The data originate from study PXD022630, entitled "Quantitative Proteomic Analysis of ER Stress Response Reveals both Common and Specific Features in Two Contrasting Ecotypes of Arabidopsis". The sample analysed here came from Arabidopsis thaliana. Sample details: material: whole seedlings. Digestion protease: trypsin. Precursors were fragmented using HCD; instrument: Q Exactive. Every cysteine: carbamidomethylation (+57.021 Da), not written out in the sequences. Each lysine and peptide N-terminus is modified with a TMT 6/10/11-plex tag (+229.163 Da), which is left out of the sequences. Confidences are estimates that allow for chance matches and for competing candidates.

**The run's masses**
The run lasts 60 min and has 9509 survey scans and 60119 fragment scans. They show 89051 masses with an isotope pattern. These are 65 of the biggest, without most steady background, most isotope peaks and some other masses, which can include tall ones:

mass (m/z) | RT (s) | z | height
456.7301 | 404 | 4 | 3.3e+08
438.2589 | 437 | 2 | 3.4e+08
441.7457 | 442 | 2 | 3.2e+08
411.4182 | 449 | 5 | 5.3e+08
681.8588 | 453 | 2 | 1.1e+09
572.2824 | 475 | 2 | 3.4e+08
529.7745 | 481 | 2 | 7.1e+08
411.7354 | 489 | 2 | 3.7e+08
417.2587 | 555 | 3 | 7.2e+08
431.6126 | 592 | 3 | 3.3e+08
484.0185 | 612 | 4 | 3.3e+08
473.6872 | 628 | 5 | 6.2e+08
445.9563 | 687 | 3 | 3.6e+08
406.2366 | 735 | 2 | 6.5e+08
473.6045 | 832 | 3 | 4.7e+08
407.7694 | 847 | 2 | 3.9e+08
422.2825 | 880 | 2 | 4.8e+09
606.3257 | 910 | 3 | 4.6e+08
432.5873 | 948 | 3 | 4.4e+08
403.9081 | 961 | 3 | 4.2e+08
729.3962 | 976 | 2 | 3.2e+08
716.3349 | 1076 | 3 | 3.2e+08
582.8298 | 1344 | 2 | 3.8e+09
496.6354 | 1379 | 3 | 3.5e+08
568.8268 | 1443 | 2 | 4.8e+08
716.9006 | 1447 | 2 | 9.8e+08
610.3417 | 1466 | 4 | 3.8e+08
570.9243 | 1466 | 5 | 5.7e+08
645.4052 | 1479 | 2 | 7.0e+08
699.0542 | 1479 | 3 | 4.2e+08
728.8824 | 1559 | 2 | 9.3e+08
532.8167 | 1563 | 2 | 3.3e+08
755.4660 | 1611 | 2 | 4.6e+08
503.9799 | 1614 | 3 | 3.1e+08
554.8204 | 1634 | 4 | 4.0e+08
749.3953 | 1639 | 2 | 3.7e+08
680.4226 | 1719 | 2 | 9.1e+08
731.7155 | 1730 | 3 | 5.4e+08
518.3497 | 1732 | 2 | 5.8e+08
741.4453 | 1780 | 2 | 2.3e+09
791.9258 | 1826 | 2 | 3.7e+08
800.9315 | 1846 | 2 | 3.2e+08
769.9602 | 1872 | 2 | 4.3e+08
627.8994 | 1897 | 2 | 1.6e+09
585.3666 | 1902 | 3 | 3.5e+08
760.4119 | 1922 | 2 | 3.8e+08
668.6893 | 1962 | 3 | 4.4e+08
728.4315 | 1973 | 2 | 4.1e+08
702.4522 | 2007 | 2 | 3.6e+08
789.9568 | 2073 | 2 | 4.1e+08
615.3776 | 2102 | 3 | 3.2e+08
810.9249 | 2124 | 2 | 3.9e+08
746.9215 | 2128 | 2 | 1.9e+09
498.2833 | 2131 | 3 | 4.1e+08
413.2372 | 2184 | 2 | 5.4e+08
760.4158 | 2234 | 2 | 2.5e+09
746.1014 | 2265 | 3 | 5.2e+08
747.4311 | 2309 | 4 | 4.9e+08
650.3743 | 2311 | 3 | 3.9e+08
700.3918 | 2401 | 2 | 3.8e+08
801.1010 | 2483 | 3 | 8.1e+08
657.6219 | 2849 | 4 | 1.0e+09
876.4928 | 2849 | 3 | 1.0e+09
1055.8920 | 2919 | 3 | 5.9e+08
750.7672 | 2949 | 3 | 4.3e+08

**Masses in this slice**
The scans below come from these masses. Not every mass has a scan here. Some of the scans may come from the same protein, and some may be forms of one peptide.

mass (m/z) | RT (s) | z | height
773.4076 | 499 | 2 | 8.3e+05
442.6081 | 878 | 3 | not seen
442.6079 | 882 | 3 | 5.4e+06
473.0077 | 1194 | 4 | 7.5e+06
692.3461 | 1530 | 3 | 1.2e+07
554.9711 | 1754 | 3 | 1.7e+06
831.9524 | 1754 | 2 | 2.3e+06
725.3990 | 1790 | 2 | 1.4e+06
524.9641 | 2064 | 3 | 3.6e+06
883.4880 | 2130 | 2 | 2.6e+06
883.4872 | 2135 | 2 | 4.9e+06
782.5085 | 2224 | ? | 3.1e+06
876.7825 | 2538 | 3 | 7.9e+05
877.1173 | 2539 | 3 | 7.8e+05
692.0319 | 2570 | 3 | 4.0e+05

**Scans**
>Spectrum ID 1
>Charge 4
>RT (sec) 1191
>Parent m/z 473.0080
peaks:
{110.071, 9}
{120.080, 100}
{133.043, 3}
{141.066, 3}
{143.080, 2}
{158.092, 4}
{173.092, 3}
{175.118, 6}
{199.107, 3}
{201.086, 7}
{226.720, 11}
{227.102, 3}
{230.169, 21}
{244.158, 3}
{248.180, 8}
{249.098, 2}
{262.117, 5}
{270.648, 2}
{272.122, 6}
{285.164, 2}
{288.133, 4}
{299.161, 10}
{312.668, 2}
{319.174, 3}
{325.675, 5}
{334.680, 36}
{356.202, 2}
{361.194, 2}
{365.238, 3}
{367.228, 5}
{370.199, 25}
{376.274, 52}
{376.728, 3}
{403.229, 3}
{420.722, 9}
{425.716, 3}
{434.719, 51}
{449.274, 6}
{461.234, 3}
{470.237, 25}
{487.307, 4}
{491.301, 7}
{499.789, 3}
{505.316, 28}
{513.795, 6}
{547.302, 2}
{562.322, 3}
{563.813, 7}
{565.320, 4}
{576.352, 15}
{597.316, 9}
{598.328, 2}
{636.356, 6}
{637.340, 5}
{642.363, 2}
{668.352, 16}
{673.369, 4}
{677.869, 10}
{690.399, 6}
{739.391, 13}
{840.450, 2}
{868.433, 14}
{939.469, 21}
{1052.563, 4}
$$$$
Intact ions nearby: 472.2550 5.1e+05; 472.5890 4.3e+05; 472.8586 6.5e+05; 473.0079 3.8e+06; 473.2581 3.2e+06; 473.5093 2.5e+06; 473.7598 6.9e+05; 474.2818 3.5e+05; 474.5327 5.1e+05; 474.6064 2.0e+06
Peptide: HTEAAEALFNAEK (confidence 0.99)
Labelled peaks: 110.071 (imm(H)); 120.080 (imm(F)); 143.080 (internal AA); 173.092 (internal EA-CO); 201.086 (internal EA); 230.169 (whole tag); 244.158 (y2-H2O++); 262.117 (internal FN); 272.122 (internal EAA); 299.161 (b3++); 325.675 (b4-H2O++); 334.680 (b4++); 361.194 (b5-H2O++); 367.228 (b1); 370.199 (b5++); 376.274 (y1); 425.716 (b6-H2O++); 434.719 (b6++); 461.234 (b7-H2O++); 470.237 (b7++); 487.307 (y2-H2O); 505.316 (y2); 576.352 (y3); 597.316 (b3); 598.328 (b3 iso1); 668.352 (b4); 673.369 (y4-NH3); 690.399 (y4); 739.391 (b5); 868.433 (b6); 939.469 (b7)
Probably mixed in: FTSAFPHVER (3+), giving 175.118 (y1); 403.229 (y3); 565.320 (b3); 636.356 (b4); 637.340 (y5)

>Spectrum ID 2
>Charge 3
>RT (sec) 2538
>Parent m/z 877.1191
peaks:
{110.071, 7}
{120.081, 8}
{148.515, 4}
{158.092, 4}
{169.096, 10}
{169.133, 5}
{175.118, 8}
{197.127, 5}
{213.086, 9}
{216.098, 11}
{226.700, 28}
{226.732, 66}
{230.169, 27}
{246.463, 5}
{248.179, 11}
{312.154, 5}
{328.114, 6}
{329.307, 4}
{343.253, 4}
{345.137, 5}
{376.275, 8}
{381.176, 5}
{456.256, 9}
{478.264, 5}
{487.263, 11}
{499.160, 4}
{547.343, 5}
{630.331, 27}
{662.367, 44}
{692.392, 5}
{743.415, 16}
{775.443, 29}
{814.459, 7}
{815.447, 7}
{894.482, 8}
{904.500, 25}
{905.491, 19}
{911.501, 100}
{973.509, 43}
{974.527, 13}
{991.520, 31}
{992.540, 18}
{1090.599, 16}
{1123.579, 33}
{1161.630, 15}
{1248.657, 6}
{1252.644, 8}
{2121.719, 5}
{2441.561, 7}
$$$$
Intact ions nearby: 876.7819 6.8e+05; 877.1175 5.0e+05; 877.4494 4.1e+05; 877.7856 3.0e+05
Peptide: LGFDLESVASQEPDPALGNGGLGR isolated at M+1 (confidence 0.99)
Labelled peaks: 120.081 (imm(F)); 158.092 (y1-NH3); 169.096 (internal PA); 175.118 (y1); 213.086 (internal PD); 216.098 (internal SQ); 230.169 (whole tag); 343.253 (b1); 345.137 (internal SQE); 381.176 (internal PDPA); 456.256 (y10++); 547.343 (b3); 630.331 (y7); 662.367 (b4); 743.415 (y8); 775.443 (b5); 814.459 (y9); 894.482 (y10-NH3); 904.500 (b6); 905.491 (b6 iso1); 911.501 (y10); 973.509 (b7-H2O); 974.527 (b7-H2O iso1); 991.520 (b7); 992.540 (b7 iso1); 1090.599 (b8); 1123.579 (y12); 1161.630 (b9); 1248.657 (b10); 1252.644 (y13)

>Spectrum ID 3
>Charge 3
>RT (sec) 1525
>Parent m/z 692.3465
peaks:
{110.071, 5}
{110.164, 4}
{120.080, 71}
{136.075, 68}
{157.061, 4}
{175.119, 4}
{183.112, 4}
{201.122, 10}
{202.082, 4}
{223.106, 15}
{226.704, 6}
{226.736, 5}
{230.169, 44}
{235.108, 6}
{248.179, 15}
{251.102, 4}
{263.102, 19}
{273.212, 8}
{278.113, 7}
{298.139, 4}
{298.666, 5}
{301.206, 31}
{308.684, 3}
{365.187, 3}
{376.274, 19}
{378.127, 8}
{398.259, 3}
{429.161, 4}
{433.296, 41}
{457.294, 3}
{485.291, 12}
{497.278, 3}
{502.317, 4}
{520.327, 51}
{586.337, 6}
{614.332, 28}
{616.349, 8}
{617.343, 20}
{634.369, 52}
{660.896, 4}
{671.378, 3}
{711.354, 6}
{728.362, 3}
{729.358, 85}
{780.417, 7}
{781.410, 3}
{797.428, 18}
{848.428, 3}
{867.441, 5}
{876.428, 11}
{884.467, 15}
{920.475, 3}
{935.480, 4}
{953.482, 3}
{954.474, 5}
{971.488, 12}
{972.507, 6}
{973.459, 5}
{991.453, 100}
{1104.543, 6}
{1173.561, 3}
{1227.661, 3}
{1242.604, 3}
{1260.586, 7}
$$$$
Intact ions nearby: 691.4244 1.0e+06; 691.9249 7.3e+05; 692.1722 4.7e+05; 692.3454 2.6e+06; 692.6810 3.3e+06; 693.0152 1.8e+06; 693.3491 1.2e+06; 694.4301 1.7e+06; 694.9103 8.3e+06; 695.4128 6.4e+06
Peptide: APSEDFDLSSYNSGK (confidence 0.99)
Labelled peaks: 120.080 (imm(F)); 136.075 (imm(Y)); 183.112 (internal LS-H2O); 201.122 (internal LS); 202.082 (internal NS); 223.106 (internal SY-CO); 230.169 (whole tag); 235.108 (internal DF-CO); 251.102 (internal SY); 263.102 (internal DF); 273.212 (a1); 278.113 (internal YN); 301.206 (b1); 308.684 (y4-H2O++); 376.274 (y1); 378.127 (internal DFD); 398.259 (b2); 429.161 (internal PSED); 433.296 (y2); 457.294 (a3); 485.291 (b3); 502.317 (y3-H2O); 520.327 (y3); 586.337 (a4); 614.332 (b4); 617.343 (y4-NH3); 634.369 (y4); 711.354 (b5-H2O); 729.358 (b5); 797.428 (y5); 848.428 (a6); 867.441 (y6-NH3); 876.428 (b6); 884.467 (y6); 953.482 (y7-H2O); 954.474 (y7-NH3); 971.488 (y7); 972.507 (y7 iso1); 991.453 (b7); 1104.543 (b8); 1173.561 (b9-H2O); 1260.586 (b10-H2O)

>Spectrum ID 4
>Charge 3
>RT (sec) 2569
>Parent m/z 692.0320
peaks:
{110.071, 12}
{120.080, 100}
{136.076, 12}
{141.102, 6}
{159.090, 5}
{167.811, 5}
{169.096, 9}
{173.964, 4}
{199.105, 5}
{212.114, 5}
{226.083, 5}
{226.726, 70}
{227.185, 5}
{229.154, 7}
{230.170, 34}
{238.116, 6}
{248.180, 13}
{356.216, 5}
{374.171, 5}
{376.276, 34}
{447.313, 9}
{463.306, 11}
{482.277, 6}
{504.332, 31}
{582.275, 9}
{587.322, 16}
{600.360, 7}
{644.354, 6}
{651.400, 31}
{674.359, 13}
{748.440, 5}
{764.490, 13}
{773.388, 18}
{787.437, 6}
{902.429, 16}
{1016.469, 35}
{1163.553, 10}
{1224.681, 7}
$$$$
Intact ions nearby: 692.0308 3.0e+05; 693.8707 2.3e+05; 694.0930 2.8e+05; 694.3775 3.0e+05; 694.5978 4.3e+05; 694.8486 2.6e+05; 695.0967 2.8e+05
Peptide: EEVGEENFFLFGAK (confidence 0.99)
Labelled peaks: 120.080 (imm(F)); 230.170 (whole tag); 376.276 (y1); 447.313 (y2); 504.332 (y3); 587.322 (b3); 644.354 (b4); 651.400 (y4); 764.490 (y5); 773.388 (b5); 902.429 (b6); 1016.469 (b7); 1163.553 (b8)

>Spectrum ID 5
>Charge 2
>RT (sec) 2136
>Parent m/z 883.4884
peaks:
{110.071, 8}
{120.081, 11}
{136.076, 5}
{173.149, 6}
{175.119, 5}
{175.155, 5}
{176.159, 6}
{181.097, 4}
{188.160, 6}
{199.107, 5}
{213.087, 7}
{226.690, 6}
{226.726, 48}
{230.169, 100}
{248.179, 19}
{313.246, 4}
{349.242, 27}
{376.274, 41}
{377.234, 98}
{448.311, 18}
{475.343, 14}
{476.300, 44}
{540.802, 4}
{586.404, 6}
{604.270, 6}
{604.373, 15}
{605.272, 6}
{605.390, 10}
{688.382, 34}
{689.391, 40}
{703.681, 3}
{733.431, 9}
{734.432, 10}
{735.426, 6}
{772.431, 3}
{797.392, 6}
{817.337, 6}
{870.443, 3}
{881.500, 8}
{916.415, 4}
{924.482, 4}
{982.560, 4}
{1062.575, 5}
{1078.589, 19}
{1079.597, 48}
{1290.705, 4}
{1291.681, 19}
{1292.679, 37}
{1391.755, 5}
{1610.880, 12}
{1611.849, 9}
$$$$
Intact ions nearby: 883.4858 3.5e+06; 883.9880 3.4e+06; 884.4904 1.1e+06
Peptide: FVPDPTFEEVK (confidence 0.99)
Labelled peaks: 120.081 (imm(F)); 181.097 (internal PT-H2O); 199.107 (internal PT); 213.087 (internal PD); 230.169 (whole tag); 349.242 (a1); 376.274 (y1); 377.234 (b1); 448.311 (a2); 475.343 (y2); 476.300 (b2); 604.373 (y3); 688.382 (b4); 733.431 (y4); 1078.589 (y7); 1290.705 (y9); 1291.681 (b9)

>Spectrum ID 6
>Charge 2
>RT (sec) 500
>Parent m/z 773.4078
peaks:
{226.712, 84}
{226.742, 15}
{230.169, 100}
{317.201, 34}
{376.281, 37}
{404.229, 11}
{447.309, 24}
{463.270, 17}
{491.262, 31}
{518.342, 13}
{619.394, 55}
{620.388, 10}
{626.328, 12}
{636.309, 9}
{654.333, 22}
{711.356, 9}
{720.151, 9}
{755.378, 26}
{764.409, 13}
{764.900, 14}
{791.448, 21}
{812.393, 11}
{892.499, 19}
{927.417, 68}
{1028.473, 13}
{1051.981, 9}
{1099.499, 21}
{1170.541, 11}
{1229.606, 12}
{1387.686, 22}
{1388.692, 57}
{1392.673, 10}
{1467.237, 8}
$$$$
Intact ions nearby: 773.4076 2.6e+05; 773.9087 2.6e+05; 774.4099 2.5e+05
Peptide: SSSYTGDTAAK (confidence 0.99)
Labelled peaks: 230.169 (whole tag); 317.201 (b1); 376.281 (y1); 404.229 (b2); 447.309 (y2); 463.270 (a3); 491.262 (b3); 518.342 (y3); 619.394 (y4); 620.388 (y4 iso1); 626.328 (a4); 636.309 (b4-H2O); 654.333 (b4); 755.378 (b5); 764.409 (precursor-H2O++); 764.900 (precursor-NH3++); 791.448 (y6); 812.393 (b6); 892.499 (y7); 927.417 (b7); 1028.473 (b8); 1099.499 (b9); 1170.541 (b10); 1229.606 (y10)

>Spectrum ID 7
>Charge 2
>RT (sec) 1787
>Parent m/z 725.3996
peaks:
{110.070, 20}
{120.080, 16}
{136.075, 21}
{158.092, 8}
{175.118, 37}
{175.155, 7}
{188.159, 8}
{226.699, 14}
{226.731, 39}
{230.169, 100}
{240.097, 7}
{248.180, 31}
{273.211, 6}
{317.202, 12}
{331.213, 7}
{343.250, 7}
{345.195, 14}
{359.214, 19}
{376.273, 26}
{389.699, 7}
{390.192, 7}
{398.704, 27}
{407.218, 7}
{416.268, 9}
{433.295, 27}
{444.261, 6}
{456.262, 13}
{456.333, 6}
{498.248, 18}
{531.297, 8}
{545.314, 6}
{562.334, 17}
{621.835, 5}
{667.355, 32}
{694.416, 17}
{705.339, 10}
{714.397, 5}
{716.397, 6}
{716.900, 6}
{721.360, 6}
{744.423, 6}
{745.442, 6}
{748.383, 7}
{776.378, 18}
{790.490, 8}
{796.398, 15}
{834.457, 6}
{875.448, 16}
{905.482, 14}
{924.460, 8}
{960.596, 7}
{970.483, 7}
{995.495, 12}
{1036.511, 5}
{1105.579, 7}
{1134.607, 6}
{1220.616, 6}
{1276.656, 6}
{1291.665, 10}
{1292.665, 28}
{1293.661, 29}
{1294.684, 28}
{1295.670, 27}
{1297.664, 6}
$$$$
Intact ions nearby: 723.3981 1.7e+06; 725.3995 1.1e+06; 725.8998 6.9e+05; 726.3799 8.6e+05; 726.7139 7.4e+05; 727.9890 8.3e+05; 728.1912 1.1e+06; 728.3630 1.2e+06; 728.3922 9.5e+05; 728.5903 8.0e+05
Peptide: SVECAVLSSLR (confidence 0.99)
Labelled peaks: 158.092 (y1-NH3); 175.118 (y1); 230.169 (whole tag); 317.202 (b1); 416.268 (b2); 444.261 (y4-H2O); 545.314 (b3); 705.339 (b4); 716.397 (precursor-H2O++); 716.900 (precursor-H2O++ iso1); 745.442 (y7); 748.383 (a5); 776.378 (b5); 875.448 (b6); 905.482 (y8)
Probably mixed in: EPPNEQAVLNMYEGK (3+), giving 376.273 (y1); 433.295 (y2); 456.262 (b2); 562.334 (y3); 667.355 (b4); 796.398 (b5); 924.460 (b6); 970.483 (y6); 995.495 (b7)

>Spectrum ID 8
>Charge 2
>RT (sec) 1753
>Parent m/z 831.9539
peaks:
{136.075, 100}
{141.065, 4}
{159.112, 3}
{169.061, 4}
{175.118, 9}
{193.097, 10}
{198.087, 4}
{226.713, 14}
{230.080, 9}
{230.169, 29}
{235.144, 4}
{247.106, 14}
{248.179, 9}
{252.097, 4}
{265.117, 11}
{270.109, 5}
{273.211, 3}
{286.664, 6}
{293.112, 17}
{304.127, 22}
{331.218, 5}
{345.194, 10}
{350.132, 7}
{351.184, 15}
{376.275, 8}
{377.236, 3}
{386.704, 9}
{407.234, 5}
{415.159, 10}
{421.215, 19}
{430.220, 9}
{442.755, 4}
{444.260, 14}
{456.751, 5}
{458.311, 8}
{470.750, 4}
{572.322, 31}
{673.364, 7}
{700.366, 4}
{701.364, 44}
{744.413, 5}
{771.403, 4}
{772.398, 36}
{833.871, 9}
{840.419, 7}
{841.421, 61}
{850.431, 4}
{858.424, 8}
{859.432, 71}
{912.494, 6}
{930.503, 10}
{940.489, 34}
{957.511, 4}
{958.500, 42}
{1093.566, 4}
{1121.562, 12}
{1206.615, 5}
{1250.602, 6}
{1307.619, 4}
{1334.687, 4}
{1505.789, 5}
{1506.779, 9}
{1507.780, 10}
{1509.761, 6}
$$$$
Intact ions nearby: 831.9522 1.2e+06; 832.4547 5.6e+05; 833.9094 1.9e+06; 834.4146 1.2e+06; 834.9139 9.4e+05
Peptide: TLCSASLQDIVAR (confidence 0.70)
Labelled peaks: 175.118 (y1); 230.169 (whole tag); 331.218 (b1); 442.755 (y8-NH3++); 458.311 (y4); 673.364 (b4-H2O); 744.413 (b5-H2O)

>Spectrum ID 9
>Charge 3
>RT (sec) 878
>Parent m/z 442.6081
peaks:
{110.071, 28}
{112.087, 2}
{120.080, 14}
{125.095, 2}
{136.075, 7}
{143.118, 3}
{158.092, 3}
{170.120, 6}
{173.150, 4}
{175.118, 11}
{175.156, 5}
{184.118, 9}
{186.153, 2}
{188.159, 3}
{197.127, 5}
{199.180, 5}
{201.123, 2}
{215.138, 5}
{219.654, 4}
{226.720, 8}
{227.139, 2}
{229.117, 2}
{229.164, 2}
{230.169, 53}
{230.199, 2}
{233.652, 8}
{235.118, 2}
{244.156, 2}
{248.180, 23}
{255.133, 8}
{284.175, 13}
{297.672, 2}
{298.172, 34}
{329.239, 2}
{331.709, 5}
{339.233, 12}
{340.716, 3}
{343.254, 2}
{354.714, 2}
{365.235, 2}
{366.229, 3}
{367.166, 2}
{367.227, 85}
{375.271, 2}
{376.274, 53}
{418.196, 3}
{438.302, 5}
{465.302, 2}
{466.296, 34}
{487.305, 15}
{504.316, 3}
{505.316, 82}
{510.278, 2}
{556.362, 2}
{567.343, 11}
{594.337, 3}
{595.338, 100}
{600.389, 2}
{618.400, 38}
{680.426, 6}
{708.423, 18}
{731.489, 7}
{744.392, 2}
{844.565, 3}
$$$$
Peptide: HVEIIEK (confidence 0.99)
Labelled peaks: 110.071 (imm(H)); 184.118 (b1++); 201.123 (internal VE-CO); 229.117 (internal VE); 230.169 (whole tag); 233.652 (b2++); 244.156 (y2-H2O++); 298.172 (b3++); 339.233 (a1); 354.714 (b4++); 367.227 (b1); 376.274 (y1); 438.302 (a2); 466.296 (b2); 487.305 (y2-H2O); 505.316 (y2); 567.343 (a3); 595.338 (b3); 600.389 (y3-H2O); 618.400 (y3); 680.426 (a4); 708.423 (b4); 731.489 (y4)

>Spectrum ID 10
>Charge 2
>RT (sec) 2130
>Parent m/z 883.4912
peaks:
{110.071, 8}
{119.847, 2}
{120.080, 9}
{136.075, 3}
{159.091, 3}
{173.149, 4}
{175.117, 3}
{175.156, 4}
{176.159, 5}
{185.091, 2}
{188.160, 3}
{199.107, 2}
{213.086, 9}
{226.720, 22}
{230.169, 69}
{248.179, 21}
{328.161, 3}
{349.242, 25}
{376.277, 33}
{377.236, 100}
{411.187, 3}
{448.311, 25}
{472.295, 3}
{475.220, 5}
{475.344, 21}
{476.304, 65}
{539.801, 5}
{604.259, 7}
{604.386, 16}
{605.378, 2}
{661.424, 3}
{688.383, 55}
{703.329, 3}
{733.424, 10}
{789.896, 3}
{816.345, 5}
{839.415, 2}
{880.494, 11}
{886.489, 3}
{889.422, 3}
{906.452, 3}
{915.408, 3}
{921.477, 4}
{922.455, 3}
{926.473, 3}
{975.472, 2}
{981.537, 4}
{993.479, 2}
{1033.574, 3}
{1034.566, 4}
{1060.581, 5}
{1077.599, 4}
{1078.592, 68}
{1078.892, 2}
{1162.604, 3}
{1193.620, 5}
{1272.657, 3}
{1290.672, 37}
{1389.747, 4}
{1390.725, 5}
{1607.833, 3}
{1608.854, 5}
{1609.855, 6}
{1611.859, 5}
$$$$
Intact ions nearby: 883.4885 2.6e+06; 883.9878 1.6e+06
The same precursor as scan 5 and at about the same time. Recurring here: that scan's b1, b2, b4, y1, y2, y3, y4 and y7.
Peptide: FVPDPTFEEVK (confidence 0.99)
Labelled peaks: 120.080 (imm(F)); 185.091 (internal PD-CO); 199.107 (internal PT); 213.086 (internal PD); 230.169 (whole tag); 349.242 (a1); 376.277 (y1); 377.236 (b1); 411.187 (internal PDPT); 448.311 (a2); 475.220 (internal PTFE); 475.344 (y2); 476.304 (b2); 539.801 (y7++); 604.259 (internal PTFEE); 604.386 (y3); 688.383 (b4); 703.329 (internal PTFEEV); 733.424 (y4); 880.494 (y5); 886.489 (b6); 981.537 (y6); 1060.581 (y7-H2O); 1078.592 (y7); 1162.604 (b8); 1193.620 (y8); 1272.657 (y9-H2O); 1290.672 (y9); 1389.747 (y10); 1390.725 (b10)

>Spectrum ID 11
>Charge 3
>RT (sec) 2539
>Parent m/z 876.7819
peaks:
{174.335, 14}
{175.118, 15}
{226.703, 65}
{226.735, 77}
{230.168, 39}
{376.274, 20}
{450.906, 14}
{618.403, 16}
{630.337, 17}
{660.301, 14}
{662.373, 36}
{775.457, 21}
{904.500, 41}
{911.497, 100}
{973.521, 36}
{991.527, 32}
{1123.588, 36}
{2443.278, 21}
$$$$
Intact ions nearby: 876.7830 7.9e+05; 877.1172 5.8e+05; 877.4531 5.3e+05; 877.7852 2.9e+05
Peptide: LGFDLESVASQEPDPALGNGGLGR (confidence 0.90)
Labelled peaks: 175.118 (y1); 230.168 (whole tag); 630.337 (y7); 662.373 (b4); 775.457 (b5); 904.500 (b6); 911.497 (y10); 973.521 (b7-H2O); 991.527 (b7); 1123.588 (y12)

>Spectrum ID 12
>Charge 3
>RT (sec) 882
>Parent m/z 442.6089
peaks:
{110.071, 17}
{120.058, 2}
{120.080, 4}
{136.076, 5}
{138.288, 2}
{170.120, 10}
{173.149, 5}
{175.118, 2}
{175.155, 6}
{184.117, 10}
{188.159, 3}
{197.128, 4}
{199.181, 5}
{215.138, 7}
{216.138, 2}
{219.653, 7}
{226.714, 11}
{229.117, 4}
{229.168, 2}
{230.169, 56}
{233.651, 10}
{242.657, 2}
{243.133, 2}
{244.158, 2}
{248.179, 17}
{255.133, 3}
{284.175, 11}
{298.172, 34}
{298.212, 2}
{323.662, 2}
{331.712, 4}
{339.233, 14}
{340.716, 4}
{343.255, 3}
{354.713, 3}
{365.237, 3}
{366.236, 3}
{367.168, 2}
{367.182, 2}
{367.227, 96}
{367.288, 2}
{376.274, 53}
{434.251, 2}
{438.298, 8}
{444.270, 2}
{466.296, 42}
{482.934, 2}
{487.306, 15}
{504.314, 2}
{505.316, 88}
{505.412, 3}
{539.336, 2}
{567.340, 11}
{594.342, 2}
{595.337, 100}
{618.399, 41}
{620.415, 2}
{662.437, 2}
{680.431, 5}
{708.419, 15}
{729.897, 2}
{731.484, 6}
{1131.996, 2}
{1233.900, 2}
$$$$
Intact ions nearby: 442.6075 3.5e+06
The same precursor as scan 9 and at about the same time. Shared peaks include scan 9's b3, b3++, b4, b4++, y1, y2, y3 and y4.
Peptide: HVEIIEK (confidence 0.99)
Labelled peaks: 110.071 (imm(H)); 184.117 (b1++); 215.138 (internal EI-CO); 216.138 (internal EI-CO iso1); 229.117 (internal VE); 230.169 (whole tag); 233.651 (b2++); 243.133 (internal EI); 244.158 (y2-H2O++); 298.172 (b3++); 339.233 (a1); 354.713 (b4++); 367.227 (b1); 376.274 (y1); 438.298 (a2); 466.296 (b2); 487.306 (y2-H2O); 505.316 (y2); 567.340 (a3); 595.337 (b3); 618.399 (y3); 680.431 (a4); 708.419 (b4); 731.484 (y4)

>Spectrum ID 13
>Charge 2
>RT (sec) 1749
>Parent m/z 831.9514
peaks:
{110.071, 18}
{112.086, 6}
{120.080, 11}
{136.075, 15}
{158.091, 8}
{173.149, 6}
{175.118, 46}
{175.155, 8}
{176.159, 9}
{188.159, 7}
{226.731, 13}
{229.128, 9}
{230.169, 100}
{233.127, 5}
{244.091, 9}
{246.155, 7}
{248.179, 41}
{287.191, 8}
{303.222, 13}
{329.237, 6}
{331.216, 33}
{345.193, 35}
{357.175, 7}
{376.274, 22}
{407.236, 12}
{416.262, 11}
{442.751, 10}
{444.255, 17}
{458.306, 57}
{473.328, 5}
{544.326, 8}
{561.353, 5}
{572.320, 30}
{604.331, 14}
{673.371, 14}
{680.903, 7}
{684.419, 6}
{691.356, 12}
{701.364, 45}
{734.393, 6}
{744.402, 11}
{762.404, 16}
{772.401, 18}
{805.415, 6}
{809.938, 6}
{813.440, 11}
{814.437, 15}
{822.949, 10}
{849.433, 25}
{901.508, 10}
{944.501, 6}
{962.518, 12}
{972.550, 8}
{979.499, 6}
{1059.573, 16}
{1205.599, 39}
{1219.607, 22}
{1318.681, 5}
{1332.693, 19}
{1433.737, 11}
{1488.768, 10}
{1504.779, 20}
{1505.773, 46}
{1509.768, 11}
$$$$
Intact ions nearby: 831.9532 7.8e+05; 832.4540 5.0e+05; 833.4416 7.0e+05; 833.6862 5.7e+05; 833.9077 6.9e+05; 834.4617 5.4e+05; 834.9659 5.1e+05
Peptide: TLCSASLQDIVAR (confidence 0.99)
Labelled peaks: 112.086 (imm(R-NH3)); 158.091 (y1-NH3); 175.118 (y1); 229.128 (y2-NH3); 230.169 (whole tag); 244.091 (internal QD); 246.155 (y2); 303.222 (a1); 331.216 (b1); 357.175 (internal LQD); 442.751 (y8-NH3++); 458.306 (y4); 604.331 (b3); 691.356 (b4); 762.404 (b5); 822.949 (precursor-H2O++); 849.433 (b6); 901.508 (y8); 944.501 (b7-H2O); 962.518 (b7); 972.550 (y9); 1059.573 (y10); 1205.599 (b9); 1219.607 (y11); 1318.681 (b10); 1332.693 (y12); 1488.768 (b12)

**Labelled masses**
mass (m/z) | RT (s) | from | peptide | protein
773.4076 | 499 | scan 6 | SSSYTGDTAAK | hypothetical protein (A0A7G2FAW0)
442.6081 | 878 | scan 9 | HVEIIEK | PHS1
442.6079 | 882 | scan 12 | HVEIIEK | PHS1
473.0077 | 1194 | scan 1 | HTEAAEALFNAEK | PHS1
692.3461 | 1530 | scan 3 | APSEDFDLSSYNSGK | PHS1
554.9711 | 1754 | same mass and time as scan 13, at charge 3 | TLCSASLQDIVAR | PHS1
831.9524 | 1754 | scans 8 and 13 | TLCSASLQDIVAR | PHS1
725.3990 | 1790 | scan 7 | SVECAVLSSLR | hypothetical protein (A0A7G2FAW0)
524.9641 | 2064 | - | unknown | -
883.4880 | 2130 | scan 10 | FVPDPTFEEVK | PHS1
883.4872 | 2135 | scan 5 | FVPDPTFEEVK | PHS1
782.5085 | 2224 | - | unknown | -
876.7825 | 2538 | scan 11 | LGFDLESVASQEPDPALGNGGLGR | PHS1
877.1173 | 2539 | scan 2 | LGFDLESVASQEPDPALGNGGLGR isolated at M+1 | PHS1
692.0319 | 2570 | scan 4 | EEVGEENFFLFGAK | PHS1

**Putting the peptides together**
- Scans 1, 2, 3, 4, 5, 9, 10, 11, 12 and 13: 7 peptides of Alpha-glucan phosphorylase 1 (PHS1, Q9LIB2). These scans cover residues 184-207, 318-345, 369-381, 465-471, 829-842 and 858-868 of its 962 residues. Scan 8 may belong here too.
- Scans 6 and 7: 2 peptides of hypothetical protein (AT9943_LOCUS20275, A0A7G2FAW0). These scans cover residues 796-806 and 1160-1170 of its 1664 residues.